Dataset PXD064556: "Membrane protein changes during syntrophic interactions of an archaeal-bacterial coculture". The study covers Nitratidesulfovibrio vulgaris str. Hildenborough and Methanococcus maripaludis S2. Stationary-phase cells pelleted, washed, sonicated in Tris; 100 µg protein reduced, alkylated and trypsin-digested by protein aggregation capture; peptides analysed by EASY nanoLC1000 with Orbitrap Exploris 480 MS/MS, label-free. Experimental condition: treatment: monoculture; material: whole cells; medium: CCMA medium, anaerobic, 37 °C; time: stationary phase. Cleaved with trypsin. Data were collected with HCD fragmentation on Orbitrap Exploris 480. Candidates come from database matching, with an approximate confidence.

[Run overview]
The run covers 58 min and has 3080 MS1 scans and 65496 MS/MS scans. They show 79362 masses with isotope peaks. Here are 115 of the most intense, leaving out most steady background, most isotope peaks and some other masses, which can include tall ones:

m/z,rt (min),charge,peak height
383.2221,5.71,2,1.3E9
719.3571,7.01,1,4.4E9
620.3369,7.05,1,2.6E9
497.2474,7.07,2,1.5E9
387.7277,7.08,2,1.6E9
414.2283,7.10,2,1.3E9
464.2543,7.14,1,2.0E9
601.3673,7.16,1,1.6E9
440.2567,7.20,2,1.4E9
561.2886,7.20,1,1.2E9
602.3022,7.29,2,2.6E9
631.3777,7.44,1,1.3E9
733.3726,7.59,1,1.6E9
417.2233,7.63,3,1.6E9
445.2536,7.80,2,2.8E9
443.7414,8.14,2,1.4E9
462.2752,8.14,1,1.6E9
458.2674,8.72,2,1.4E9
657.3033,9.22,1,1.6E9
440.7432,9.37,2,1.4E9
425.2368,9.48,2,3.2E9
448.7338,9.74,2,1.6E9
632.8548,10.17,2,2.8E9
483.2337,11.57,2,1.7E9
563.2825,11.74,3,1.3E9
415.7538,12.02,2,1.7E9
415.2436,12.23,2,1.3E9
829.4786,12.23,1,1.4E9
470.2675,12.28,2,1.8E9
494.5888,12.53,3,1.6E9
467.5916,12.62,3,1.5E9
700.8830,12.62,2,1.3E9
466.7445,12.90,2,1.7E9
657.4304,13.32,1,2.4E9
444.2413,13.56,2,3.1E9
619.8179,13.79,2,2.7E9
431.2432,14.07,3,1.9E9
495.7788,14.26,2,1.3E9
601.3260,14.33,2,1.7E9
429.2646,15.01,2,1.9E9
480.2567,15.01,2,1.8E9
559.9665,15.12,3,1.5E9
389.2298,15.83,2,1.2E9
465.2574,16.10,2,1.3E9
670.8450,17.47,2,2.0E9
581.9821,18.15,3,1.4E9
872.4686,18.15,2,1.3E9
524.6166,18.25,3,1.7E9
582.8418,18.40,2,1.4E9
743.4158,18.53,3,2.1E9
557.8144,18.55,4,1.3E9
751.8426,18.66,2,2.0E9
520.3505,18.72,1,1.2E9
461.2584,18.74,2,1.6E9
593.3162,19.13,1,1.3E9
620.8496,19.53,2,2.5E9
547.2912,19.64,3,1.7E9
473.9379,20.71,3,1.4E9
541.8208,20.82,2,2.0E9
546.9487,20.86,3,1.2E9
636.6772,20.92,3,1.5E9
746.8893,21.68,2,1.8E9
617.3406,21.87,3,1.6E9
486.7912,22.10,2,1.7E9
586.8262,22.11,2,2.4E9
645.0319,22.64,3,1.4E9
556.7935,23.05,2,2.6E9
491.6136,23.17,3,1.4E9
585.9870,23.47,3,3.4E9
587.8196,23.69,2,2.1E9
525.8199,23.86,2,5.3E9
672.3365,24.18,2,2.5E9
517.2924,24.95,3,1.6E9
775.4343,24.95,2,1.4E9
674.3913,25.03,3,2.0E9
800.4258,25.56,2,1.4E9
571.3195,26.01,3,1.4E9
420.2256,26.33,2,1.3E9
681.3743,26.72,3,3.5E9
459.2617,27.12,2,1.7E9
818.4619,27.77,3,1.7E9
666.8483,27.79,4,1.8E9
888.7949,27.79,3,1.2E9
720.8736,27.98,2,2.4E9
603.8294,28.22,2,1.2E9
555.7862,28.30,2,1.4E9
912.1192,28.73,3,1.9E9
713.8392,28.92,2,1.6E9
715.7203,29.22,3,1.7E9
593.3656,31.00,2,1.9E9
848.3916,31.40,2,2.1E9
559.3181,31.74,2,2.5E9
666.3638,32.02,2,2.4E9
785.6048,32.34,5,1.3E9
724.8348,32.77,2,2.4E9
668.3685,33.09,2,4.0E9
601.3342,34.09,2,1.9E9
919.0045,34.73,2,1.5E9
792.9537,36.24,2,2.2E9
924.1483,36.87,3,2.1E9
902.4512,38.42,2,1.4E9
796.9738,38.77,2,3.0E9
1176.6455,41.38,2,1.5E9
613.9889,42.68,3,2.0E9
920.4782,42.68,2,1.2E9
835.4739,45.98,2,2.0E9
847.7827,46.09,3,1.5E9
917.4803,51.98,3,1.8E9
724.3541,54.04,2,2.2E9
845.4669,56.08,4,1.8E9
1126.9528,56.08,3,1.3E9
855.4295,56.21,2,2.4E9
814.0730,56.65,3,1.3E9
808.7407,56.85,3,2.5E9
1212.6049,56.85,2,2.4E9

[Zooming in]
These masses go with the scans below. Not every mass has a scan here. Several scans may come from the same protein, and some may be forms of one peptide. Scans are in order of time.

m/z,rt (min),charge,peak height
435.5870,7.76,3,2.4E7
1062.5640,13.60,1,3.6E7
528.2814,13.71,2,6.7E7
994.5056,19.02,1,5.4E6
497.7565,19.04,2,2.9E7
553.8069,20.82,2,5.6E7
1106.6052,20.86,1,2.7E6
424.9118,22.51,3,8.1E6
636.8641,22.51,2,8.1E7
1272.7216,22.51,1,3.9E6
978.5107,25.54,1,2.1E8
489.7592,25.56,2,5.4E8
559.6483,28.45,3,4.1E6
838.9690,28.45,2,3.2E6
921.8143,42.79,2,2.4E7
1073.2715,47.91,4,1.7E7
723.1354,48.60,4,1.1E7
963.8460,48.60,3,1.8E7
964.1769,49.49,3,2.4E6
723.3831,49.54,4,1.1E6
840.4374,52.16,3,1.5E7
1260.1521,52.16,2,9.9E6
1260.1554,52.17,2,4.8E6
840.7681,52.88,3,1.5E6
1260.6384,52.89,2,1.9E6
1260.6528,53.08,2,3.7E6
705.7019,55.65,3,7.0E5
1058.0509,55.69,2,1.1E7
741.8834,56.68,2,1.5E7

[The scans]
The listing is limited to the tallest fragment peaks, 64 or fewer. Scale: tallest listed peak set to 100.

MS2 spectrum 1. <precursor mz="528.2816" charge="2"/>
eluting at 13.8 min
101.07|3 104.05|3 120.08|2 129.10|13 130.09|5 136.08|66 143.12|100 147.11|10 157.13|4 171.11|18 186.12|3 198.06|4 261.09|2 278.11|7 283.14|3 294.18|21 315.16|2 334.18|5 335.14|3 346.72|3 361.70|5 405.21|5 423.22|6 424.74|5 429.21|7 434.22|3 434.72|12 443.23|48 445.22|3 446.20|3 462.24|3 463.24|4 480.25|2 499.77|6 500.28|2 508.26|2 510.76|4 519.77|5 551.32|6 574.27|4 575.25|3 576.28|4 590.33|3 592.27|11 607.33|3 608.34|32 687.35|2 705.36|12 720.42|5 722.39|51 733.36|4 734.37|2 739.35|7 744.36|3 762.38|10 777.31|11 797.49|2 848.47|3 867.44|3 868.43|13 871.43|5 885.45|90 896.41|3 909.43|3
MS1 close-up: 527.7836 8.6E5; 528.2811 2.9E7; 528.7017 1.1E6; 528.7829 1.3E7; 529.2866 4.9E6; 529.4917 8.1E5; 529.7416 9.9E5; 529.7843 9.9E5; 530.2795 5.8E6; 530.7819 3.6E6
Annotation:
147.11: y(1) +K
294.18: y(2) +F
423.22: y(3) +E
551.32: y(4) +K
608.34: y(5) +G
722.39: y(6) +N
361.70: y(6)^2
885.45: y(7) +Y
443.23: y(7)^2
499.77: y(8)^2 +I
171.11: b(2) +GI
334.18: b(3) +Y
762.38: b(7)
129.10: y(1)-H2O
130.09: y(1)-NH3
405.21: y(3)-H2O
590.33: y(5)-H2O
705.36: y(6)-NH3
867.44: y(7)-H2O
868.43: y(7)-NH3
434.22: y(7)-H2O^2
434.72: y(7)-NH3^2
744.36: b(7)-H2O
143.12: a(2)
519.77: parent-NH3^2
186.12: int(GK)
278.11: int(YN)
315.16: int(GKE)
335.14: int(YNG)
429.21: int(NGKE)
462.24: int(GKEF)
120.08: imm. F
136.08: imm. Y
Top candidate: GIYNGKEFK
Certainty: firm
Protein: Small ribosomal subunit protein uS19 (rps19, Q6LX07)

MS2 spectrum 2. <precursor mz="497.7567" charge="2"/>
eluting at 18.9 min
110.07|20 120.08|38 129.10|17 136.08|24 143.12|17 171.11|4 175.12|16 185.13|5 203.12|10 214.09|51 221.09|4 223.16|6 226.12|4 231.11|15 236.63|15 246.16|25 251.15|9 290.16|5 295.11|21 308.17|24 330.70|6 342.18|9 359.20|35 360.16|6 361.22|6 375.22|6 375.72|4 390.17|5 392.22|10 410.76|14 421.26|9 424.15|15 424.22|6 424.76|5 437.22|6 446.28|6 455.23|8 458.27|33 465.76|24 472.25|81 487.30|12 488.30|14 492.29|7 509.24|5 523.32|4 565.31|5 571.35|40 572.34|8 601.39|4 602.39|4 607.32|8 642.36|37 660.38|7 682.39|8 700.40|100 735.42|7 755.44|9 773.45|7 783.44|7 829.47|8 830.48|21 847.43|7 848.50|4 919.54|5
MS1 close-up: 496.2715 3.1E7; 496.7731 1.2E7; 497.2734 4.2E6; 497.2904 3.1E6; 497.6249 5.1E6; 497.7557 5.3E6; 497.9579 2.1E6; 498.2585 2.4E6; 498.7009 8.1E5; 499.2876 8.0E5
Annotation:
175.12: y(1) +R
359.20: y(3) +PS
458.27: y(4) +V
571.35: y(5) +I
700.40: y(6) +E
847.43: y(7) +M[Oxidation]
424.22: y(7)^2
295.11: b(2) +FM[Oxidation]
424.15: b(3) +E
342.18: y(3)-NH3
682.39: y(6)-H2O
783.44: y(7)-CH4SO
392.22: y(7)-CH4SO^2
231.11: b(2)-CH4SO
360.16: b(3)-CH4SO
465.76: parent-CH4SO^2
390.17: int(M[Oxidation]EI)
120.08: imm. F
Top candidate: FM[Oxidation]EIVPSR
Certainty: firm
Protein: Small ribosomal subunit protein uS19 (rps19, Q6LX07)
Likely interfering peptide: AVHLADKLAVPEAR, charge 3, m/z 497.29; its peaks: b(2) 171.11, y(2) 246.16, b(3) 308.17, b(4) 421.26, y(4) 472.25, b(5) 492.29, b(6) 607.32, y(6) 642.36, b(7) 735.42, y(7) 755.44, b(8) 848.50, b(9) 919.54

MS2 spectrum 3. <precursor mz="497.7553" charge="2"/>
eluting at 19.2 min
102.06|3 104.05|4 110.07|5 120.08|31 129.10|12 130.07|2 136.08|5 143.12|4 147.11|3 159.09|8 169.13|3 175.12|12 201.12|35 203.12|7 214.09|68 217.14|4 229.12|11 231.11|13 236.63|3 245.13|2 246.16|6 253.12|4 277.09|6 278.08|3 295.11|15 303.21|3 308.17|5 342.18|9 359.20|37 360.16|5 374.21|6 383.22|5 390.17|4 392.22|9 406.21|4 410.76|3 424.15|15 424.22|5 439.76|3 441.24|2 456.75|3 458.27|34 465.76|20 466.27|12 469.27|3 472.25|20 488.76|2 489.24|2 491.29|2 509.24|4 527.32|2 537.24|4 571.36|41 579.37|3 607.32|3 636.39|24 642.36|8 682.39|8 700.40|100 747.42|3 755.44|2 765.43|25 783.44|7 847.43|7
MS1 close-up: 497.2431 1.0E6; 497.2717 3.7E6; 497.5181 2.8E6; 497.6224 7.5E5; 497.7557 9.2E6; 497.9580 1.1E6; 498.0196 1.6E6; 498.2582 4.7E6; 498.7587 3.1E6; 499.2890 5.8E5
The same precursor as scan 2 and at about the same time. Recurring here: scan 2's b(3), y(1), y(3), y(4), y(5), y(6), y(7) and y(7)^2.
Annotation:
175.12: y(1) +R
359.20: y(3) +PS
458.27: y(4) +V
571.36: y(5) +I
700.40: y(6) +E
847.43: y(7) +M[Oxidation]
424.22: y(7)^2
295.11: b(2) +FM[Oxidation]
424.15: b(3) +E
537.24: b(4) +I
342.18: y(3)-NH3
441.24: y(4)-NH3
682.39: y(6)-H2O
783.44: y(7)-CH4SO
392.22: y(7)-CH4SO^2
231.11: b(2)-CH4SO
360.16: b(3)-CH4SO
509.24: a(4)
465.76: parent-CH4SO^2
489.24: parent-NH3^2
277.09: int(M[Oxidation]E)
390.17: int(M[Oxidation]EI)
102.06: imm. E
104.05: imm. M
120.08: imm. F
Top candidate: FM[Oxidation]EIVPSR
Certainty: firm
Protein: Small ribosomal subunit protein uS19 (rps19, Q6LX07)
Likely interfering peptide: AVHLADKLAVPEAR, charge 3, m/z 497.29; its peaks: y(2) 246.16, b(3) 308.17, y(4) 472.25, b(6) 607.32, y(6) 642.36, y(7) 755.44

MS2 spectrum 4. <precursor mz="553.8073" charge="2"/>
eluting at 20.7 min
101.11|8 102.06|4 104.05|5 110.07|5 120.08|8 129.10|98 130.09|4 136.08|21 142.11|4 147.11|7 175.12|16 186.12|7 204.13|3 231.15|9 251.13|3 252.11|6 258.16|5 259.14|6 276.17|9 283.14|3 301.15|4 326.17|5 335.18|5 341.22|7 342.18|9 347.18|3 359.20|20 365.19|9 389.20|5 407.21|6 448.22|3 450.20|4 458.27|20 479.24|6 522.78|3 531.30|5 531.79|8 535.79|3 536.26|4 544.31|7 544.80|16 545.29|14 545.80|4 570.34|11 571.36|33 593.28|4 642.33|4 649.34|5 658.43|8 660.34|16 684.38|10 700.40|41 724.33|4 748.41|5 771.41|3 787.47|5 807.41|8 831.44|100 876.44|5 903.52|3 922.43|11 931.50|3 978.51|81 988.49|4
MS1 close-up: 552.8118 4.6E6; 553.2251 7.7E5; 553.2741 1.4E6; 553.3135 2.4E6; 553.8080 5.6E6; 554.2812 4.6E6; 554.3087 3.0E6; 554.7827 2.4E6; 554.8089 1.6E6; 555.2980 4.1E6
Compared with scan 2, the neutral mass is about 112.10 Da heavier. Shared peaks include that scan's y(1), y(3), y(4), y(5) and y(6). Shifted by that mass: scan 2's b(2) to 407.21 (b(3) here), b(3) to 536.26 (b(4) here).
Annotation:
175.12: y(1) +R
359.20: y(3) +PS
458.27: y(4) +V
571.36: y(5) +I
700.40: y(6) +E
831.44: y(7) +M
978.51: y(8) +F
276.17: b(2) +KF
407.21: b(3) +M
536.26: b(4) +E
649.34: b(5) +I
748.41: b(6) +V
342.18: y(3)-NH3
258.16: b(2)-H2O
259.14: b(2)-NH3
389.20: b(3)-H2O
101.11: a(1)
544.80: parent-H2O^2
545.29: parent-NH3^2
102.06: imm. E
104.05: imm. M
120.08: imm. F
Top candidate: KFMEIVPSR
Certainty: firm
Protein: Small ribosomal subunit protein uS19 (rps19, Q6LX07)

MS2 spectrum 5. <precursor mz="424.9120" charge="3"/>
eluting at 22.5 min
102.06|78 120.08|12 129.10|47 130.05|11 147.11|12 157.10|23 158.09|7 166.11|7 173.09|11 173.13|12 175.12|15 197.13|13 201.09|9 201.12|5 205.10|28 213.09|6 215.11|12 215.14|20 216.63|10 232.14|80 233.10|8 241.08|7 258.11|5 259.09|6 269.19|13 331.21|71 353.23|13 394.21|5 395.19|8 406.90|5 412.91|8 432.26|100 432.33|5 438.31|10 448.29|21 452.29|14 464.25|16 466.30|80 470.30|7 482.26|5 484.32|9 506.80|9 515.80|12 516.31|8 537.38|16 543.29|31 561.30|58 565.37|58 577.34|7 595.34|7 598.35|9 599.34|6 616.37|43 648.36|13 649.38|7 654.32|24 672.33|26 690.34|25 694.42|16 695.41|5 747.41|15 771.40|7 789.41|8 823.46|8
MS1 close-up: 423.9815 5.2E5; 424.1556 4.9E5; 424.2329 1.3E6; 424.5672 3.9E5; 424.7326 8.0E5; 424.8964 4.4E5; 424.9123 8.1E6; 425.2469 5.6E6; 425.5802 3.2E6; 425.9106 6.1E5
Annotation:
175.12: y(1) +R
232.14: y(2) +G
331.21: y(3) +V
166.11: y(3)^2
432.26: y(4) +T
216.63: y(4)^2
561.30: y(5) +E
690.34: y(6) +E
789.41: y(7) +V
515.80: y(9)^2 +KL
484.32: b(4)
158.09: y(1)-NH3
215.11: y(2)-NH3
543.29: y(5)-H2O
672.33: y(6)-H2O
771.40: y(7)-H2O
506.80: y(9)-H2O^2
466.30: b(4)-H2O
565.37: b(5)-H2O
694.42: b(6)-H2O
823.46: b(7)-H2O
102.06: a(1)
215.14: a(2)
129.10: int(VG-CO)
157.10: int(VG)
173.13: int(TV-CO)
201.12: int(TV)
241.08: int(EE-H2O)
259.09: int(EE)
470.30: int(KLVE)
Top candidate: EIKLVEETVGR
Certainty: firm
Protein: Small ribosomal subunit protein uS19 (rps19, Q6LX07)

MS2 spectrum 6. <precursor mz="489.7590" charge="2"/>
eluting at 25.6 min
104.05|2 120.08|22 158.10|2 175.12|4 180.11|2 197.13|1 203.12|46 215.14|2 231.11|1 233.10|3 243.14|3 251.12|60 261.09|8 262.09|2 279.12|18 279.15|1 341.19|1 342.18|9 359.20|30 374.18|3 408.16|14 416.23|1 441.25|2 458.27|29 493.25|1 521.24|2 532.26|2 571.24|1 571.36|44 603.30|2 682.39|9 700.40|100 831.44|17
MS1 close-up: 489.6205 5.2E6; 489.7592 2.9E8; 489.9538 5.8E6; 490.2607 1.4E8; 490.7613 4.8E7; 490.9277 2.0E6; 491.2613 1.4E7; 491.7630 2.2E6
Relative to scan 3, the neutral mass is about 15.99 Da lighter. Recurring here: scan 3's y(1), y(3), y(4), y(5) and y(6). Shifted by that mass, divided by the ion's charge: that scan's b(2) to 279.12, b(3) to 408.16, b(4) to 521.24, y(7) to 831.44, y(7)^2 to 416.23.
Annotation:
175.12: y(1) +R
359.20: y(3) +PS
458.27: y(4) +V
571.36: y(5) +I
700.40: y(6) +E
831.44: y(7) +M
416.23: y(7)^2
279.12: b(2) +FM
408.16: b(3) +E
521.24: b(4) +I
341.19: y(3)-H2O
342.18: y(3)-NH3
441.25: y(4)-NH3
682.39: y(6)-H2O
251.12: a(2)
493.25: a(4)
197.13: int(VP)
215.14: int(EI-CO)
233.10: int(ME-CO)
243.14: int(EI)
261.09: int(ME)
374.18: int(MEI)
104.05: imm. M
120.08: imm. F
Top candidate: FMEIVPSR
Certainty: firm
Protein: Small ribosomal subunit protein uS19 (rps19, Q6LX07)

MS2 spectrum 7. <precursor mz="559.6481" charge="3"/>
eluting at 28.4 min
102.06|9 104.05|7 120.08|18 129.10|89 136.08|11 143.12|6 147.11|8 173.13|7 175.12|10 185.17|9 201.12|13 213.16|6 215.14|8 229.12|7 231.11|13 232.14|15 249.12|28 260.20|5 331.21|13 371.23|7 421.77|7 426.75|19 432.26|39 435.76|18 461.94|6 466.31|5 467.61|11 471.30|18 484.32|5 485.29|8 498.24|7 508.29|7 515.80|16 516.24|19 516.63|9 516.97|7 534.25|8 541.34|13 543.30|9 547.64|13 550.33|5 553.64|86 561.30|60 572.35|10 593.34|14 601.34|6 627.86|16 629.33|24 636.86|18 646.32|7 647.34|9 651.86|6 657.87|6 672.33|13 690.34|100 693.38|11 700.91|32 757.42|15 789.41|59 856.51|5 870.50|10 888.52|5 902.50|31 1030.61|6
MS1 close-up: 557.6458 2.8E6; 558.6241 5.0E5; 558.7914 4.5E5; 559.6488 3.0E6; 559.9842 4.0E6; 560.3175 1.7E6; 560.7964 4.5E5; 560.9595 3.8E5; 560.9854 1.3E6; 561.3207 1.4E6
Relative to scan 5, this peptide measures about 404.21 Da heavier. Recurring here: that scan's y(1), y(2), y(3), y(4), y(5), y(6), y(7) and y(9)^2. Shifted by that mass: that scan's b(4) to 888.52 (b(7) here).
Annotation:
175.12: y(1) +R
232.14: y(2) +G
331.21: y(3) +V
432.26: y(4) +T
561.30: y(5) +E
690.34: y(6) +E
789.41: y(7) +V
902.50: y(8) +L
515.80: y(9)^2 +K
572.35: y(10)^2 +I
636.86: y(11)^2 +E
700.91: y(12)^2 +K
467.61: y(12)^3
516.63: y(13)^3 +F
534.25: b(4)
647.34: b(5) +I
888.52: b(7) +KL
672.33: y(6)-H2O
627.86: y(11)-H2O^2
629.33: b(5)-H2O
757.42: b(6)-H2O
870.50: b(7)-H2O
435.76: b(7)-H2O^2
485.29: b(8)-H2O^2
102.06: a(1)
249.12: a(2)
553.64: parent-H2O^3
173.13: int(TV-CO)
185.17: int(LV-CO)
201.12: int(TV)
213.16: int(LV)
229.12: int(VE)
120.08: imm. F
Top candidate: EFKEIKLVEETVGR
Certainty: firm
Protein: Small ribosomal subunit protein uS19 (rps19, Q6LX07)

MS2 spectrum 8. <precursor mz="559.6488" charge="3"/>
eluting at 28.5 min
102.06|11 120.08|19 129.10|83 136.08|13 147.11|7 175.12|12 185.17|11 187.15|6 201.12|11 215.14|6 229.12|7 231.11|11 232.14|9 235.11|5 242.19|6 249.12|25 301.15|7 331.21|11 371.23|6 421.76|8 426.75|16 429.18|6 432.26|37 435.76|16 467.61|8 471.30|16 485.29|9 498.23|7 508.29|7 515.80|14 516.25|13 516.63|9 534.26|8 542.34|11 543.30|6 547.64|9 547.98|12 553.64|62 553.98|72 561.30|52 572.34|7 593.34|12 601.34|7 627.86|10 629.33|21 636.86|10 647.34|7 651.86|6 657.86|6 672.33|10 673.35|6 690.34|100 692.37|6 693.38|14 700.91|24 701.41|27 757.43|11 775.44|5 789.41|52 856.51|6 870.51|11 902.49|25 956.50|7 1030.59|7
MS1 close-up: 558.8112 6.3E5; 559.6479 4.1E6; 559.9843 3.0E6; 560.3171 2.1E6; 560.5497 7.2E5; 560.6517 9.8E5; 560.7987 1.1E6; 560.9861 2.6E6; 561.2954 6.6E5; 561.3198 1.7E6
Same precursor as scan 7 and at about the same time. Recurring here: scan 7's y(7), y(8), y(9)^2, y(10)^2, y(11)^2, y(12)^2, y(12)^3 and y(13)^3.
Annotation:
175.12: y(1) +R
232.14: y(2) +G
331.21: y(3) +V
432.26: y(4) +T
561.30: y(5) +E
690.34: y(6) +E
789.41: y(7) +V
902.49: y(8) +L
1030.59: y(9) +K
515.80: y(9)^2
572.34: y(10)^2 +I
636.86: y(11)^2 +E
700.91: y(12)^2 +K
467.61: y(12)^3
516.63: y(13)^3 +F
534.26: b(4)
647.34: b(5) +I
775.44: b(6) +K
543.30: y(5)-H2O
672.33: y(6)-H2O
627.86: y(11)-H2O^2
516.25: b(4)-H2O
629.33: b(5)-H2O
757.43: b(6)-H2O
870.51: b(7)-H2O
435.76: b(7)-H2O^2
485.29: b(8)-H2O^2
102.06: a(1)
249.12: a(2)
553.64: parent-H2O^3
553.98: parent-NH3^3
201.12: int(TV)
120.08: imm. F
701.41: y(12)^2 M+1
Top candidate: EFKEIKLVEETVGR
Certainty: firm
Protein: Small ribosomal subunit protein uS19 (rps19, Q6LX07)

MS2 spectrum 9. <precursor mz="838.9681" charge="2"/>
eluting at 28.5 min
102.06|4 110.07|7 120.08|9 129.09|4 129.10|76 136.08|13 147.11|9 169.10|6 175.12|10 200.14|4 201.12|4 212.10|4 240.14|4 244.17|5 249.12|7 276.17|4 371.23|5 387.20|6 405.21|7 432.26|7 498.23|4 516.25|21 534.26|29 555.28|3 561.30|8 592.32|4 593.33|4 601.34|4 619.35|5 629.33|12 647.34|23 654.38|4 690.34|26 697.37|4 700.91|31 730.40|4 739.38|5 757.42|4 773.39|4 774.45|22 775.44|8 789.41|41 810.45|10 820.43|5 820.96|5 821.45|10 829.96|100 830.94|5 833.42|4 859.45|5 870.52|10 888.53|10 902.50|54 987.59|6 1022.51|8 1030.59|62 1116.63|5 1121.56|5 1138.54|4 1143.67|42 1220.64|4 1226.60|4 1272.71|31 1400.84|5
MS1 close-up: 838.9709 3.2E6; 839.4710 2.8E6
Same neutral mass as scan 7, in a different charge state and at about the same time. Shared peaks include that scan's b(7), y(1), y(4), y(5), y(6), y(7), y(8) and y(12)^2.
Annotation:
175.12: y(1) +R
432.26: y(4) +TVG
561.30: y(5) +E
690.34: y(6) +E
789.41: y(7) +V
902.50: y(8) +L
1030.59: y(9) +K
1143.67: y(10) +I
1272.71: y(11) +E
700.91: y(12)^2 +K
774.45: y(13)^2 +F
405.21: b(3) +EFK
534.26: b(4) +E
647.34: b(5) +I
775.44: b(6) +K
888.53: b(7) +L
987.59: b(8) +V
1116.63: b(9) +E
387.20: b(3)-H2O
516.25: b(4)-H2O
629.33: b(5)-H2O
757.42: b(6)-H2O
870.52: b(7)-H2O
102.06: a(1)
249.12: a(2)
619.35: a(5)
829.96: parent-H2O^2
201.12: int(TV)
276.17: int(FK)
371.23: int(KEI)
120.08: imm. F
Top candidate: EFKEIKLVEETVGR
Certainty: firm
Protein: Small ribosomal subunit protein uS19 (rps19, Q6LX07)

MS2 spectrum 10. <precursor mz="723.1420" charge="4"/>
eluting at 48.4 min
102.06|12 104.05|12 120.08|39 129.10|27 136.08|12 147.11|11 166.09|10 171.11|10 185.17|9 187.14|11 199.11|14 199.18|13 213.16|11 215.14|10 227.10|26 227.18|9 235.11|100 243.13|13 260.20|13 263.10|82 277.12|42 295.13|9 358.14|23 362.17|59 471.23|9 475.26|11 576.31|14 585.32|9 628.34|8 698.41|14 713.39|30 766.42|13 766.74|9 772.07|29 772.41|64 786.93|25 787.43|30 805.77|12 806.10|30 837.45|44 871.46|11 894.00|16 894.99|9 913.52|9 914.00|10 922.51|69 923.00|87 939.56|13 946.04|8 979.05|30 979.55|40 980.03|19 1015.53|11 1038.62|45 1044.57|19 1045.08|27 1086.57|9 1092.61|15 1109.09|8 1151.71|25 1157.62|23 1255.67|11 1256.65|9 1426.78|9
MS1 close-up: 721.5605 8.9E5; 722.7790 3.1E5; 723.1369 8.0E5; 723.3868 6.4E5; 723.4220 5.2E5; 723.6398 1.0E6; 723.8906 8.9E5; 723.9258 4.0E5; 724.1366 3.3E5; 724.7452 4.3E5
Annotation:
147.11: y(1) +K
260.20: y(2) +I
1092.61: y(9)
1255.67: y(10) +Y
628.34: y(10)^2
713.39: y(12)^2 +GI
786.93: y(13)^2 +F
837.45: y(14)^2 +T
894.00: y(15)^2 +L
922.51: y(16)^2 +G
979.05: y(17)^2 +I
1044.57: y(18)^2 +M
1109.09: y(19)^2 +E
1157.62: y(20)^2 +P
772.07: y(20)^3
805.77: y(21)^3 +T
263.10: b(2) +DF
362.17: b(3) +V
475.26: b(4) +I
576.31: b(5) +T
129.10: y(1)-H2O
914.00: y(16)-NH3^2
235.11: a(2)
171.11: int(IG)
185.17: int(VI-CO)
187.14: int(IT-CO)
199.11: int(TP)
213.16: int(VI)
215.14: int(IT)
227.10: int(PE)
243.13: int(EI)
277.12: int(EF)
358.14: int(PEM)
471.23: int(PEMI)
102.06: imm. E
104.05: imm. M
120.08: imm. F
136.08: imm. Y
772.41: y(20)^3 M+1
787.43: y(13)^2 M+1
806.10: y(21)^3 M+1
923.00: y(16)^2 M+1
979.55: y(17)^2 M+1
1045.08: y(18)^2 M+1
Top candidate: DFVITPEMIGLTFGIYNGKEFKEIK
Certainty: good
Protein: Small ribosomal subunit protein uS19 (rps19, Q6LX07)

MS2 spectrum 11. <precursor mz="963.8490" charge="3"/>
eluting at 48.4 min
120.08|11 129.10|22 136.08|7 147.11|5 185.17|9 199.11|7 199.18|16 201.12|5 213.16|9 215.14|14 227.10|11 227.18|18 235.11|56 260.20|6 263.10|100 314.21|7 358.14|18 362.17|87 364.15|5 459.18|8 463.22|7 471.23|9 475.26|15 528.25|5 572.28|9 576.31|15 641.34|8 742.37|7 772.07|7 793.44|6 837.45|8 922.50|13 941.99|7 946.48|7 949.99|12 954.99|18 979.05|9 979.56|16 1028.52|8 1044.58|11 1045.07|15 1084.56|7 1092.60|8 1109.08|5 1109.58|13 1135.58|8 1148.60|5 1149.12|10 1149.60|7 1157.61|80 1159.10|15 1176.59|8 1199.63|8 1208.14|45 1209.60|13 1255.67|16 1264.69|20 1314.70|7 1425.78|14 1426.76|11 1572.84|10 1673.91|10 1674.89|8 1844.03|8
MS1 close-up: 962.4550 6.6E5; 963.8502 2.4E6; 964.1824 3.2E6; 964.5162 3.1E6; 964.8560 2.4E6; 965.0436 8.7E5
The same neutral mass as scan 10, at another charge and at about the same time. Shared peaks include that scan's y(9), y(10), y(14)^2, y(16)^2, y(17)^2, y(18)^2, y(19)^2 and y(20)^2.
Annotation:
147.11: y(1) +K
260.20: y(2) +I
793.44: y(6)
1092.60: y(9) +NGK
1255.67: y(10) +Y
1425.78: y(12) +GI
1572.84: y(13) +F
1673.91: y(14) +T
837.45: y(14)^2
1844.03: y(16) +GL
922.50: y(16)^2
979.05: y(17)^2 +I
1044.58: y(18)^2 +M
1109.08: y(19)^2 +E
1157.61: y(20)^2 +P
1208.14: y(21)^2 +T
1264.69: y(22)^2 +I
263.10: b(2) +DF
362.17: b(3) +V
475.26: b(4) +I
576.31: b(5) +T
129.10: y(1)-H2O
1148.60: y(20)-H2O^2
1149.12: y(20)-NH3^2
1199.63: y(21)-NH3^2
1028.52: b(9)-H2O
235.11: a(2)
185.17: int(VI-CO)
199.11: int(TP)
213.16: int(VI)
215.14: int(IT)
227.10: int(PE)
314.21: int(VIT)
358.14: int(PEM)
471.23: int(PEMI)
528.25: int(PEMIG)
641.34: int(PEMIGL)
120.08: imm. F
136.08: imm. Y
979.56: y(17)^2 M+1
1045.07: y(18)^2 M+1
1109.58: y(19)^2 M+1
Top candidate: DFVITPEMIGLTFGIYNGKEFKEIK
Certainty: firm
Protein: Small ribosomal subunit protein uS19 (rps19, Q6LX07)

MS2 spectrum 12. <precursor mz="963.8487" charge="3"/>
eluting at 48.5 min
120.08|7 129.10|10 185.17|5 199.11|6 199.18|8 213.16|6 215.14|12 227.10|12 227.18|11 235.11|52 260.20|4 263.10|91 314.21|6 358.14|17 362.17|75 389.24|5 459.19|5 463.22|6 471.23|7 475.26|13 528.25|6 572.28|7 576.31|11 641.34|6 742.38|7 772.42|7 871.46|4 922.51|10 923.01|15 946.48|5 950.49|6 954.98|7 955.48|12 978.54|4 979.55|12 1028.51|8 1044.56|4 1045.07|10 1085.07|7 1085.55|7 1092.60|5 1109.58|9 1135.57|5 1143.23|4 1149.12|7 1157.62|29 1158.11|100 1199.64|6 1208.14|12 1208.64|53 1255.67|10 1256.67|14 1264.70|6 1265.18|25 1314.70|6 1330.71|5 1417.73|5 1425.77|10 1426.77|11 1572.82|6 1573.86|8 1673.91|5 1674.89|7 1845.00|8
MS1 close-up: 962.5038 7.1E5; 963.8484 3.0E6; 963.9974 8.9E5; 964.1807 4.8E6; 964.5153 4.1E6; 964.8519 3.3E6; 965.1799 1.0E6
Same precursor as scan 11 and at about the same time. The peaks in common include scan 11's y(12), y(13), y(14), y(16)^2, y(18)^2, y(20)^2, y(21)^2 and y(22)^2.
Annotation:
260.20: y(2) +IK
389.24: y(3) +E
1092.60: y(9)
1255.67: y(10) +Y
1425.77: y(12) +GI
1572.82: y(13) +F
1673.91: y(14) +T
922.51: y(16)^2 +GL
1044.56: y(18)^2 +MI
1157.62: y(20)^2 +PE
1208.14: y(21)^2 +T
1264.70: y(22)^2 +I
263.10: b(2) +DF
362.17: b(3) +V
475.26: b(4) +I
576.31: b(5) +T
129.10: y(1)-H2O
1149.12: y(20)-NH3^2
1199.64: y(21)-NH3^2
1028.51: b(9)-H2O
1085.55: b(10)-H2O
235.11: a(2)
185.17: int(VI-CO)
199.11: int(TP)
213.16: int(VI)
215.14: int(IT)
227.10: int(PE)
314.21: int(VIT)
358.14: int(PEM)
459.19: int(TPEM)
471.23: int(PEMI)
528.25: int(PEMIG)
641.34: int(PEMIGL)
120.08: imm. F
923.01: y(16)^2 M+1
1256.67: y(10) M+1
1426.77: y(12) M+1
Top candidate: DFVITPEMIGLTFGIYNGKEFKEIK
Certainty: firm
Protein: Small ribosomal subunit protein uS19 (rps19, Q6LX07)

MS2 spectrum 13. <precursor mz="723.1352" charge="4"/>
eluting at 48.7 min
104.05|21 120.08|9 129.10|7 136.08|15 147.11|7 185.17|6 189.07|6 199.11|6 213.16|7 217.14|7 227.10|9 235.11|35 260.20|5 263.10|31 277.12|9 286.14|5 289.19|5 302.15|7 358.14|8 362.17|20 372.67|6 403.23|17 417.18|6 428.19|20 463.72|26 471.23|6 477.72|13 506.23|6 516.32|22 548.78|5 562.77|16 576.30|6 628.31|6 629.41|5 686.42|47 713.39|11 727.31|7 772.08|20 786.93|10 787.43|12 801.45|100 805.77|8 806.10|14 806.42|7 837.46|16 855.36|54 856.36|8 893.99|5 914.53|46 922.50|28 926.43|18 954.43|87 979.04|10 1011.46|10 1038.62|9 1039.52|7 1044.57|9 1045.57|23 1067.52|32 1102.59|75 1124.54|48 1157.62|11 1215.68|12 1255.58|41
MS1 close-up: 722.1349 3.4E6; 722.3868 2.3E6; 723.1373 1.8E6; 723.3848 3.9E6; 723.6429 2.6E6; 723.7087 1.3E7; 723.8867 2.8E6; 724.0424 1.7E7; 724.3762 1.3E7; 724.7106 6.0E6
Same neutral mass as scan 12, in a different charge state and at about the same time. Shared peaks include that scan's b(2), b(3), b(5), y(2), y(16)^2, y(18)^2 and y(20)^2.
Annotation:
147.11: y(1) +K
260.20: y(2) +I
713.39: y(12)^2
786.93: y(13)^2 +F
837.46: y(14)^2 +T
893.99: y(15)^2 +L
922.50: y(16)^2 +G
979.04: y(17)^2 +I
1044.57: y(18)^2 +M
1157.62: y(20)^2 +PE
772.08: y(20)^3
805.77: y(21)^3 +T
263.10: b(2) +DF
362.17: b(3) +V
576.30: b(5) +IT
129.10: y(1)-H2O
235.11: a(2)
302.15: int(MIG)
358.14: int(PEM)
471.23: int(PEMI)
104.05: imm. M
120.08: imm. F
136.08: imm. Y
787.43: y(13)^2 M+1
806.10: y(21)^3 M+1
Top candidate: DFVITPEMIGLTFGIYNGKEFKEIK
Certainty: firm
Protein: Small ribosomal subunit protein uS19 (rps19, Q6LX07)
Likely interfering peptide: YYRDEQVIGMIDGILNAAK, charge 3, m/z 723.71; its peaks: y(3) 289.19, y(4) 403.23, y(5) 516.32, y(7) 686.42, b(5) 727.31, y(8) 801.45, b(6) 855.36, y(9) 914.53, b(7) 954.43, y(10) 1045.57, b(8) 1067.52, y(11) 1102.59, b(9) 1124.54, y(12) 1215.68, b(10) 1255.58

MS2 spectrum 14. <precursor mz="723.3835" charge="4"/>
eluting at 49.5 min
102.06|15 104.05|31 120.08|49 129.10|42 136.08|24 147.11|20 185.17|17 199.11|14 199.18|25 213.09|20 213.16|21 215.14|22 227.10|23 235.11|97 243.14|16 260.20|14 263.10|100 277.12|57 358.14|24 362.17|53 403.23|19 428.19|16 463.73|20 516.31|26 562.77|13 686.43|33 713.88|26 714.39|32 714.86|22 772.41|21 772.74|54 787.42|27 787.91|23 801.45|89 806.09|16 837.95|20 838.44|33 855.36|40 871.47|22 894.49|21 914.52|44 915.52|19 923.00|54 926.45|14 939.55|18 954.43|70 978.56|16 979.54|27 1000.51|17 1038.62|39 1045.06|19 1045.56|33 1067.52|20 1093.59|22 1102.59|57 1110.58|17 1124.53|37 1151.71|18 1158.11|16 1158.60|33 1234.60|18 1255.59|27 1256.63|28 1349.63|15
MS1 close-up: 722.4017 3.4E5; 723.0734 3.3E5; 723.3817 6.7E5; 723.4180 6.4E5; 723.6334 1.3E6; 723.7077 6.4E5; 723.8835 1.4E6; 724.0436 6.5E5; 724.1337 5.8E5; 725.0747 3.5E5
Against scan 10, the neutral mass is about 0.97 Da heavier. Recurring here: that scan's b(2), b(3), y(1) and y(2). Shifted by that mass, divided by the ion's charge: that scan's y(9) to 1093.59, y(12)^2 to 713.88, y(13)^2 to 787.42, y(14)^2 to 837.95, y(15)^2 to 894.49.
Annotation:
147.11: y(1) +K
260.20: y(2) +I
978.56: y(8)
1093.59: y(9) +N[Deamidated]
713.88: y(12)^2 +GIY
787.42: y(13)^2 +F
837.95: y(14)^2 +T
894.49: y(15)^2 +L
923.00: y(16)^2 +G
979.54: y(17)^2 +I
1045.06: y(18)^2 +M
1158.11: y(20)^2 +PE
772.41: y(20)^3
806.09: y(21)^3 +T
263.10: b(2) +DF
362.17: b(3) +V
129.10: y(1)-H2O
235.11: a(2)
358.14: int(PEM)
102.06: imm. E
104.05: imm. M
120.08: imm. F
136.08: imm. Y
714.39: y(12)^2 M+1
772.74: y(20)^3 M+1
838.44: y(14)^2 M+1
1045.56: y(18)^2 M+1
1158.60: y(20)^2 M+1
Top candidate: DFVITPEMIGLTFGIYN[Deamidated]GKEFKEIK
Certainty: good
Protein: Small ribosomal subunit protein uS19 (rps19, Q6LX07)

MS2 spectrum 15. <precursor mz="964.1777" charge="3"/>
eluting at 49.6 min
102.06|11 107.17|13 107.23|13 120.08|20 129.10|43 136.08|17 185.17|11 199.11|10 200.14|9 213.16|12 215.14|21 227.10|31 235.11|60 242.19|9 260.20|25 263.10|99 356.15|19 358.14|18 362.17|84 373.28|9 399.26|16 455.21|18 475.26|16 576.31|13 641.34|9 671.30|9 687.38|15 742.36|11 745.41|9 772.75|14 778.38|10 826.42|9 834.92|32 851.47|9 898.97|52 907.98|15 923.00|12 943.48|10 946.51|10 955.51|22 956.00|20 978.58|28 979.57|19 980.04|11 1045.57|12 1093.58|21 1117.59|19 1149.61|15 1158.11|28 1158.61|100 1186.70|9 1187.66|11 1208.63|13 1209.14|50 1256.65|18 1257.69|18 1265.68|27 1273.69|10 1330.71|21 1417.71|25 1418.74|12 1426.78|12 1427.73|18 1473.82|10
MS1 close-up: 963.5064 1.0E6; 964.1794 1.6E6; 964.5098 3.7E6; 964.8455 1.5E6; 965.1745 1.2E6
Same neutral mass as scan 14, in a different charge state and at about the same time. The peaks in common include that scan's b(2), b(3), y(2), y(8), y(9), y(16)^2 and y(20)^2.
Annotation:
260.20: y(2) +IK
978.58: y(8)
1093.58: y(9) +N[Deamidated]
1256.65: y(10) +Y
1426.78: y(12) +GI
923.00: y(16)^2
1158.11: y(20)^2
1208.63: y(21)^2 +T
263.10: b(2) +DF
362.17: b(3) +V
475.26: b(4) +I
576.31: b(5) +T
129.10: y(1)-H2O
242.19: y(2)-H2O
1149.61: y(20)-NH3^2
235.11: a(2)
358.14: int(PEM)
641.34: int(PEMIGL)
102.06: imm. E
120.08: imm. F
136.08: imm. Y
Top candidate: DFVITPEMIGLTFGIYN[Deamidated]GKEFKEIK
Certainty: good
Protein: Small ribosomal subunit protein uS19 (rps19, Q6LX07)

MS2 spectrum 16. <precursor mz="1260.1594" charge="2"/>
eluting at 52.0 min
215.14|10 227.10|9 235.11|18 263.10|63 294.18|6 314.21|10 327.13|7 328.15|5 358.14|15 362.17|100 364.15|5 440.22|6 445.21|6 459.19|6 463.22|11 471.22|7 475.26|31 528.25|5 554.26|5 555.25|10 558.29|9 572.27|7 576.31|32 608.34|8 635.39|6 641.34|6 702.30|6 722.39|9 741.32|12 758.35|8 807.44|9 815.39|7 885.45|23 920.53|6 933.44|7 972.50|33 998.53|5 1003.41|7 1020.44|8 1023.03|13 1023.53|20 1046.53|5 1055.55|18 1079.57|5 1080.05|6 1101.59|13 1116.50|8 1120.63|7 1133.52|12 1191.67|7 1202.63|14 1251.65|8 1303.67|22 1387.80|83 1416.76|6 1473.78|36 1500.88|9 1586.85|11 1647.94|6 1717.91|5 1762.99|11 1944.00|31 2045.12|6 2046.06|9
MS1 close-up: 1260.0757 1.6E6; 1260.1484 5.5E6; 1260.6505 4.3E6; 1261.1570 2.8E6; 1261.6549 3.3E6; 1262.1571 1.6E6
Compared with scan 13, this peptide measures about 370.21 Da lighter. Shared peaks include scan 13's b(2), b(3) and b(5). Shifted by that mass, divided by the ion's charge: that scan's y(20)^2 to 972.50 (y(17)^2 here).
Annotation:
294.18: y(2) +FK
608.34: y(5) +GKE
722.39: y(6) +N
885.45: y(7) +Y
998.53: y(8) +I
1055.55: y(9) +G
1202.63: y(10) +F
1303.67: y(11) +T
1416.76: y(12) +L
1473.78: y(13) +G
1586.85: y(14) +I
1717.91: y(15) +M
1944.00: y(17) +PE
972.50: y(17)^2
1023.03: y(18)^2 +T
1079.57: y(19)^2 +I
263.10: b(2) +DF
362.17: b(3) +V
475.26: b(4) +I
576.31: b(5) +T
933.44: b(8) +PEM
1046.53: b(9) +I
558.29: b(5)-H2O
235.11: a(2)
1251.65: parent-NH3^2
215.14: int(IT)
227.10: int(PE)
314.21: int(VIT)
328.15: int(TPE)
358.14: int(PEM)
459.19: int(TPEM)
471.22: int(PEMI)
528.25: int(PEMIG)
641.34: int(PEMIGL)
1023.53: y(18)^2 M+1
Top candidate: DFVITPEMIGLTFGIYNGKEFK
Certainty: firm
Protein: Small ribosomal subunit protein uS19 (rps19, Q6LX07)

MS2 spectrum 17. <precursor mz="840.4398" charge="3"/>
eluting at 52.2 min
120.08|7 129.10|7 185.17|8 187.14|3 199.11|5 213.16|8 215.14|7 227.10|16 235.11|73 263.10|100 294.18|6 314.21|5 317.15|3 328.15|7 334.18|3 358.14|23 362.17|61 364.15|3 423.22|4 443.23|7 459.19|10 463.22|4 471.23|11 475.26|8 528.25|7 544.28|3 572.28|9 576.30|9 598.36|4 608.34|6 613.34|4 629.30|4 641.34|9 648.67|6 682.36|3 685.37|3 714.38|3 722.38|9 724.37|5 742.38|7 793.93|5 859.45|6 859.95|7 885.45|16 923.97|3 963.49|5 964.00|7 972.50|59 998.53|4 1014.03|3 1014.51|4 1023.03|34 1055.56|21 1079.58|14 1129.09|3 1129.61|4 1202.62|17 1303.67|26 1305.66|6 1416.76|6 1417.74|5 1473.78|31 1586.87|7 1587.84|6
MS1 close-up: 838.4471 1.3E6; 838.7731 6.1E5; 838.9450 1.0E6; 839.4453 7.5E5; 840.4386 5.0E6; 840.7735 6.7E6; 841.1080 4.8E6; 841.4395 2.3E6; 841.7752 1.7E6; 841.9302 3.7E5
Same neutral mass as scan 16, at another charge and at about the same time. Recurring here: scan 16's y(10), y(11), y(12), y(13), y(14), y(17)^2, y(18)^2 and y(19)^2.
Annotation:
294.18: y(2) +FK
423.22: y(3) +E
608.34: y(5) +GK
722.38: y(6) +N
885.45: y(7) +Y
443.23: y(7)^2
998.53: y(8) +I
1055.56: y(9) +G
1202.62: y(10) +F
1303.67: y(11) +T
1416.76: y(12) +L
1473.78: y(13) +G
1586.87: y(14) +I
793.93: y(14)^2
859.45: y(15)^2 +M
923.97: y(16)^2 +E
972.50: y(17)^2 +P
1023.03: y(18)^2 +T
1079.58: y(19)^2 +I
263.10: b(2) +DF
362.17: b(3) +V
475.26: b(4) +I
576.30: b(5) +T
129.10: y(1)-H2O
963.49: y(17)-H2O^2
1014.03: y(18)-H2O^2
1014.51: y(18)-NH3^2
235.11: a(2)
334.18: a(3)
185.17: int(VI-CO)
187.14: int(IT-CO)
199.11: int(TP)
213.16: int(VI)
215.14: int(IT)
227.10: int(PE)
314.21: int(VIT)
328.15: int(TPE)
358.14: int(PEM)
459.19: int(TPEM)
471.23: int(PEMI)
528.25: int(PEMIG)
641.34: int(PEMIGL)
120.08: imm. F
859.95: y(15)^2 M+1
964.00: y(17)-H2O^2 M+1
Top candidate: DFVITPEMIGLTFGIYNGKEFK
Certainty: firm
Protein: Small ribosomal subunit protein uS19 (rps19, Q6LX07)

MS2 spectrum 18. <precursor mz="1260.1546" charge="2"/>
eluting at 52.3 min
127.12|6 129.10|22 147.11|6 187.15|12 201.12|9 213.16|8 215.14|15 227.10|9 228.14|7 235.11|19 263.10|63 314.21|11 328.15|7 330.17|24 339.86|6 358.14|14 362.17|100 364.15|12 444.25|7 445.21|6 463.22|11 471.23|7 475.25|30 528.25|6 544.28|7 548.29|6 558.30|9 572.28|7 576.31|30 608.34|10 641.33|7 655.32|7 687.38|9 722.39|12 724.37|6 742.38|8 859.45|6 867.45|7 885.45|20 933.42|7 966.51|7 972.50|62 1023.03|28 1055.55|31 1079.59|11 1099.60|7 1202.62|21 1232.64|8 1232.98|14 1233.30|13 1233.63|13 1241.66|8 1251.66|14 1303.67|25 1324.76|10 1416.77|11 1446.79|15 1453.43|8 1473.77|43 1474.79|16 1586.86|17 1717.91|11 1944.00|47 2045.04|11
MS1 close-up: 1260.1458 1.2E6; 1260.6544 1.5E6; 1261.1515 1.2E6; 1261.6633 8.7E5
The same neutral mass as scan 17, in a different charge state and at about the same time. Recurring here: that scan's y(11), y(12), y(13), y(14), y(15)^2, y(17)^2, y(18)^2 and y(19)^2.
Annotation:
147.11: y(1) +K
608.34: y(5)
722.39: y(6) +N
885.45: y(7) +Y
1055.55: y(9) +GI
1202.62: y(10) +F
1303.67: y(11) +T
1416.77: y(12) +L
1473.77: y(13) +G
1586.86: y(14) +I
1717.91: y(15) +M
859.45: y(15)^2
1944.00: y(17) +PE
972.50: y(17)^2
2045.04: y(18) +T
1023.03: y(18)^2
1079.59: y(19)^2 +I
263.10: b(2) +DF
362.17: b(3) +V
475.25: b(4) +I
576.31: b(5) +T
129.10: y(1)-H2O
558.30: b(5)-H2O
235.11: a(2)
187.15: int(IT-CO)
213.16: int(VI)
215.14: int(IT)
227.10: int(PE)
314.21: int(VIT)
328.15: int(TPE)
358.14: int(PEM)
471.23: int(PEMI)
528.25: int(PEMIG)
641.33: int(PEMIGL)
Top candidate: DFVITPEMIGLTFGIYNGKEFK
Certainty: firm
Protein: Small ribosomal subunit protein uS19 (rps19, Q6LX07)

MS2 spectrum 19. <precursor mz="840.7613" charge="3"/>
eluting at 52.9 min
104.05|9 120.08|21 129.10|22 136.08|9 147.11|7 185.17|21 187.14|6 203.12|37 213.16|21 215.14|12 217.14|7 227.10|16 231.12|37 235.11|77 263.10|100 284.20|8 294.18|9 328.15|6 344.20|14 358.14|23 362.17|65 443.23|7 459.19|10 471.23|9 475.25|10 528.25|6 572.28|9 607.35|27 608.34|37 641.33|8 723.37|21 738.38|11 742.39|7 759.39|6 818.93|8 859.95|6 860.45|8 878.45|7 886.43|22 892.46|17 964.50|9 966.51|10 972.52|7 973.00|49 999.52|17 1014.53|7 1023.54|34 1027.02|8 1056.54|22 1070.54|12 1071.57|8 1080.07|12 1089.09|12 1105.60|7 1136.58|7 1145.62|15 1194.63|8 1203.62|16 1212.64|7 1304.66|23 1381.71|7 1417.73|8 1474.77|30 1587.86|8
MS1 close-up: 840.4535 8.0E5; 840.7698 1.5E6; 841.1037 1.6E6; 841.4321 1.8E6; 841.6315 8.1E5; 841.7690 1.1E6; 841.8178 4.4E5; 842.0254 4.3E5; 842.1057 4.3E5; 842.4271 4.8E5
Against scan 16, the neutral mass is about 0.96 Da heavier. Recurring here: that scan's b(2), b(3), b(4), y(2) and y(5). Moved by the same mass, divided by the ion's charge: scan 16's y(12) to 1417.73, y(13) to 1474.77, y(17)^2 to 973.00.
Annotation:
147.11: y(1) +K
294.18: y(2) +F
608.34: y(5) +GKE
723.37: y(6) +N[Deamidated]
886.43: y(7) +Y
999.52: y(8) +I
1056.54: y(9) +G
1203.62: y(10) +F
1304.66: y(11) +T
1417.73: y(12) +L
1474.77: y(13) +G
1587.86: y(14) +I
859.95: y(15)^2 +M
973.00: y(17)^2 +PE
1023.54: y(18)^2 +T
1080.07: y(19)^2 +I
263.10: b(2) +DF
362.17: b(3) +V
475.25: b(4) +I
129.10: y(1)-H2O
964.50: y(17)-NH3^2
1014.53: y(18)-H2O^2
1071.57: y(19)-NH3^2
1194.63: y(21)-NH3^2
235.11: a(2)
185.17: int(VI-CO)
187.14: int(IT-CO)
213.16: int(VI)
215.14: int(IT)
227.10: int(PE)
284.20: int(IGL)
358.14: int(PEM)
459.19: int(TPEM)
471.23: int(PEMI)
528.25: int(PEMIG)
641.33: int(PEMIGL)
104.05: imm. M
120.08: imm. F
136.08: imm. Y
860.45: y(15)^2 M+1
Top candidate: DFVITPEMIGLTFGIYN[Deamidated]GKEFK
Certainty: firm
Protein: Small ribosomal subunit protein uS19 (rps19, Q6LX07)

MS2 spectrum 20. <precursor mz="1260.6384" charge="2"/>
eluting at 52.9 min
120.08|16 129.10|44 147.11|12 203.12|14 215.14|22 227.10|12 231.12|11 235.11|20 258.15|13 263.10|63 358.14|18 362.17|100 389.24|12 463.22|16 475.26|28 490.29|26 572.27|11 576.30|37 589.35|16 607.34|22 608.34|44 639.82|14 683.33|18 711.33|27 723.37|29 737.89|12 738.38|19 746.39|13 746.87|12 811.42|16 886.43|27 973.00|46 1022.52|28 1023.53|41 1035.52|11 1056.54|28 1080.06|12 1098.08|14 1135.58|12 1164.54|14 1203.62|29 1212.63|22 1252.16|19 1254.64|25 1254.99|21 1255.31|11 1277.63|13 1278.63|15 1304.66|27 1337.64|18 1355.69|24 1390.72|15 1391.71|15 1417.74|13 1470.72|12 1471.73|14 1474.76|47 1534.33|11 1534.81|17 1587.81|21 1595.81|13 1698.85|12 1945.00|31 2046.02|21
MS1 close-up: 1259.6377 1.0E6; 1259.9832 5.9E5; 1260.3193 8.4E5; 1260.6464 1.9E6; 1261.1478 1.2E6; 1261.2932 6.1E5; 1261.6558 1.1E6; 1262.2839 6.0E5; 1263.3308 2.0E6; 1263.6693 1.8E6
Same neutral mass as scan 19, at another charge and at about the same time. Shared peaks include that scan's y(9), y(10), y(11), y(12), y(13), y(17)^2, y(18)^2 and y(19)^2.
Annotation:
147.11: y(1) +K
608.34: y(5)
723.37: y(6) +N[Deamidated]
886.43: y(7) +Y
1056.54: y(9) +GI
1203.62: y(10) +F
1304.66: y(11) +T
1417.74: y(12) +L
1474.76: y(13) +G
737.89: y(13)^2
1945.00: y(17)
973.00: y(17)^2
2046.02: y(18) +T
1023.53: y(18)^2
1080.06: y(19)^2 +I
263.10: b(2) +DF
362.17: b(3) +V
475.26: b(4) +I
576.30: b(5) +T
129.10: y(1)-H2O
235.11: a(2)
215.14: int(IT)
227.10: int(PE)
258.15: int(KE)
358.14: int(PEM)
120.08: imm. F
738.38: y(13)^2 M+1
Top candidate: DFVITPEMIGLTFGIYN[Deamidated]GKEFK
Certainty: firm
Protein: Small ribosomal subunit protein uS19 (rps19, Q6LX07)

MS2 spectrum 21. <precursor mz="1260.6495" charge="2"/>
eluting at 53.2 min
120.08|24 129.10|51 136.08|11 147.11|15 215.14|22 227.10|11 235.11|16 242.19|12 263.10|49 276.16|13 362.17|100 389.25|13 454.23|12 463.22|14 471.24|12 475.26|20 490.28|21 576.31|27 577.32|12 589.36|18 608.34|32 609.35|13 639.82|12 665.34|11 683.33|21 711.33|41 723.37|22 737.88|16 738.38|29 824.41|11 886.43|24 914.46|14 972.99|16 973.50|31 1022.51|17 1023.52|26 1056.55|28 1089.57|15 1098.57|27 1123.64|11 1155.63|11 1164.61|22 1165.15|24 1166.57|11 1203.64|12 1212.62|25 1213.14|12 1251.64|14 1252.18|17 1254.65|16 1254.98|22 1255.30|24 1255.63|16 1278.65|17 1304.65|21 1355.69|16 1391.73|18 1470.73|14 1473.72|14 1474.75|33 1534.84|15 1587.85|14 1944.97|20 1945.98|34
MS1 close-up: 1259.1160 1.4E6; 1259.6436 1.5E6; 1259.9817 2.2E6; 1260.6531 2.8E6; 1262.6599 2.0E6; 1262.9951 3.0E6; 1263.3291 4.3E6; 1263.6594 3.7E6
Same precursor as scan 20 and at about the same time. Shared peaks include scan 20's y(7), y(9), y(11), y(13), y(13)^2, y(17), y(17)^2 and y(18)^2.
Annotation:
147.11: y(1) +K
608.34: y(5)
723.37: y(6) +N[Deamidated]
886.43: y(7) +Y
1056.55: y(9) +GI
1304.65: y(11) +TF
1474.75: y(13) +GL
737.88: y(13)^2
1587.85: y(14) +I
1944.97: y(17) +PEM
972.99: y(17)^2
1023.52: y(18)^2 +T
263.10: b(2) +DF
362.17: b(3) +V
475.26: b(4) +I
576.31: b(5) +T
129.10: y(1)-H2O
235.11: a(2)
1251.64: parent-H2O^2
120.08: imm. F
136.08: imm. Y
973.50: y(17)^2 M+1
1945.98: y(17) M+1
Top candidate: DFVITPEMIGLTFGIYN[Deamidated]GKEFK
Certainty: firm
Protein: Small ribosomal subunit protein uS19 (rps19, Q6LX07)

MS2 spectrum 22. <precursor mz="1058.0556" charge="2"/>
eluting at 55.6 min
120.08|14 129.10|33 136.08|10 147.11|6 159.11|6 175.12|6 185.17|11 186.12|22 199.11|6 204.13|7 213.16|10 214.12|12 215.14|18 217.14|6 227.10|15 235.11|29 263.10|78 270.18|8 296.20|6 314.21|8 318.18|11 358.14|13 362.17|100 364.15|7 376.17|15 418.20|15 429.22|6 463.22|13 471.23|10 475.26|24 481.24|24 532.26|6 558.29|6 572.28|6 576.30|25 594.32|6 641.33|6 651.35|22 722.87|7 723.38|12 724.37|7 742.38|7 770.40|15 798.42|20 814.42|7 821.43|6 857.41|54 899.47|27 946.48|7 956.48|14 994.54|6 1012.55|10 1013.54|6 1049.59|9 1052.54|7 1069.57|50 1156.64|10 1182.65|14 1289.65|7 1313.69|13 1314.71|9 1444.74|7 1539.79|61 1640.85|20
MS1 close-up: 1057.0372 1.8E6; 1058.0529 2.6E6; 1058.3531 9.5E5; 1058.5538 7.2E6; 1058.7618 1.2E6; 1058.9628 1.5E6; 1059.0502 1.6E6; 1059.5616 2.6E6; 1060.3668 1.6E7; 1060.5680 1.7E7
Compared with scan 18, this peptide measures about 404.20 Da lighter. The peaks in common include that scan's b(2), b(3), b(4), b(5) and y(1). Moved by the same mass: scan 18's y(5) to 204.13 (y(2) here), y(6) to 318.18 (y(3) here), y(7) to 481.24 (y(4) here), y(9) to 651.35 (y(6) here), y(10) to 798.42 (y(7) here).
Annotation:
147.11: y(1) +K
204.13: y(2) +G
318.18: y(3) +N
481.24: y(4) +Y
594.32: y(5) +I
651.35: y(6) +G
798.42: y(7) +F
899.47: y(8) +T
1012.55: y(9) +L
1069.57: y(10) +G
1182.65: y(11) +I
1313.69: y(12) +M
1539.79: y(14) +PE
770.40: y(14)^2
1640.85: y(15) +T
263.10: b(2) +DF
362.17: b(3) +V
475.26: b(4) +I
576.30: b(5) +T
129.10: y(1)-H2O
186.12: y(2)-H2O
994.54: y(9)-H2O
1052.54: y(10)-NH3
558.29: b(5)-H2O
235.11: a(2)
185.17: int(VI-CO)
199.11: int(TP)
213.16: int(VI)
215.14: int(IT)
227.10: int(PE)
296.20: int(VIT-H2O)
314.21: int(VIT)
358.14: int(PEM)
471.23: int(PEMI)
641.33: int(PEMIGL)
120.08: imm. F
136.08: imm. Y
Top candidate: DFVITPEMIGLTFGIYNGK
Certainty: firm
Protein: Small ribosomal subunit protein uS19 (rps19, Q6LX07)

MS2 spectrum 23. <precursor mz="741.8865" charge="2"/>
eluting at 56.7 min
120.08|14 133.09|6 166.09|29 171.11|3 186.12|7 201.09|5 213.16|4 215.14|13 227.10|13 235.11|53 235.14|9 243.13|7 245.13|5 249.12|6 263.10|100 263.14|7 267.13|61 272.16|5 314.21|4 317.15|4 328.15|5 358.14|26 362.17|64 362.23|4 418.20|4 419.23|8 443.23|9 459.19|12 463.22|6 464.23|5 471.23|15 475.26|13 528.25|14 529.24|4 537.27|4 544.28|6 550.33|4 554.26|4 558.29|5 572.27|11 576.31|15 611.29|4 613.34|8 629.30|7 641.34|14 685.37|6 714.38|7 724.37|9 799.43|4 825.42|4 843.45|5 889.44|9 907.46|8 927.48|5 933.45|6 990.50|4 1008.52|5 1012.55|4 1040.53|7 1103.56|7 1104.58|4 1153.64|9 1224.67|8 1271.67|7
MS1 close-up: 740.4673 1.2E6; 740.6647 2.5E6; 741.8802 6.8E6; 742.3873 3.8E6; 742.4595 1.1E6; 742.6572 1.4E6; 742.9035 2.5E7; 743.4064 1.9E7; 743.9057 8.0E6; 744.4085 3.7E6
Compared with scan 22, this peptide measures about 632.34 Da lighter. The peaks in common include scan 22's b(2), b(3), b(4) and b(5). Moved by the same mass: that scan's y(8) to 267.13 (y(2) here), y(11) to 550.33 (y(5) here), y(14) to 907.46 (y(8) here), y(15) to 1008.52 (y(9) here).
Annotation:
166.09: y(1) +F
267.13: y(2) +T
550.33: y(5) +IGL
907.46: y(8) +PEM
1008.52: y(9) +T
263.10: b(2) +DF
362.17: b(3) +V
475.26: b(4) +I
576.31: b(5) +T
933.45: b(8) +PEM
1103.56: b(10) +IG
249.12: y(2)-H2O
419.23: y(4)-H2O
889.44: y(8)-H2O
990.50: y(9)-H2O
558.29: b(5)-H2O
235.11: a(2)
171.11: int(IG)
213.16: int(VI)
215.14: int(IT)
227.10: int(PE)
245.13: int(MI)
272.16: int(GLT)
314.21: int(VIT)
328.15: int(TPE)
358.14: int(PEM)
459.19: int(TPEM)
471.23: int(PEMI)
528.25: int(PEMIG)
641.34: int(PEMIGL)
120.08: imm. F
Top candidate: DFVITPEMIGLTF
Certainty: firm
Protein: Small ribosomal subunit protein uS19 (rps19, Q6LX07)

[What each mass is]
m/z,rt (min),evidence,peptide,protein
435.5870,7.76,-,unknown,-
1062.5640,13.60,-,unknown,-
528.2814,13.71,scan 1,GIYNGKEFK,rps19
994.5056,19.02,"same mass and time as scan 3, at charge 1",FM[Oxidation]EIVPSR,rps19
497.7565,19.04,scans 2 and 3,FM[Oxidation]EIVPSR,rps19
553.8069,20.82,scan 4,KFMEIVPSR,rps19
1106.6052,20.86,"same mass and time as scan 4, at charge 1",KFMEIVPSR,rps19
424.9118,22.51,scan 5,EIKLVEETVGR,rps19
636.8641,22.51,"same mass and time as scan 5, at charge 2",EIKLVEETVGR,rps19
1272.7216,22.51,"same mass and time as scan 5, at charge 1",EIKLVEETVGR,rps19
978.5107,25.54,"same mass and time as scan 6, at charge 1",FMEIVPSR,rps19
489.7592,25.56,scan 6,FMEIVPSR,rps19
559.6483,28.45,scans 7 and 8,EFKEIKLVEETVGR,rps19
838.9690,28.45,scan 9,EFKEIKLVEETVGR,rps19
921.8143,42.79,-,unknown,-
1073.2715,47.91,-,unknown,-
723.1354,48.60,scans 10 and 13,DFVITPEMIGLTFGIYNGKEFKEIK,rps19
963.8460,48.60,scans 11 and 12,DFVITPEMIGLTFGIYNGKEFKEIK,rps19
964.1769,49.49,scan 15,DFVITPEMIGLTFGIYN[Deamidated]GKEFKEIK,rps19
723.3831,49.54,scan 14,DFVITPEMIGLTFGIYN[Deamidated]GKEFKEIK,rps19
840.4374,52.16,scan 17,DFVITPEMIGLTFGIYNGKEFK,rps19
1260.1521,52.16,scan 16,DFVITPEMIGLTFGIYNGKEFK,rps19
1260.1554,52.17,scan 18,DFVITPEMIGLTFGIYNGKEFK,rps19
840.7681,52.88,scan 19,DFVITPEMIGLTFGIYN[Deamidated]GKEFK,rps19
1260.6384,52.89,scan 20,DFVITPEMIGLTFGIYN[Deamidated]GKEFK,rps19
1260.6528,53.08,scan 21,DFVITPEMIGLTFGIYN[Deamidated]GKEFK,rps19
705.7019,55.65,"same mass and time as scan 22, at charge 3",DFVITPEMIGLTFGIYNGK,rps19
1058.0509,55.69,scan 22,DFVITPEMIGLTFGIYNGK,rps19
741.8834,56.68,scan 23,DFVITPEMIGLTF,rps19

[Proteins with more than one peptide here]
- Scans 1, 2, 3, 4, 5, 6, 7, 8, 9, 10, 11, 12, 13, 14, 15, 16, 17, 18, 19, 20, 21, 22 and 23: 9 peptides of Small ribosomal subunit protein uS19 (rps19, Q6LX07). These scans cover residues 48-56 and 98-130 of its 161 residues.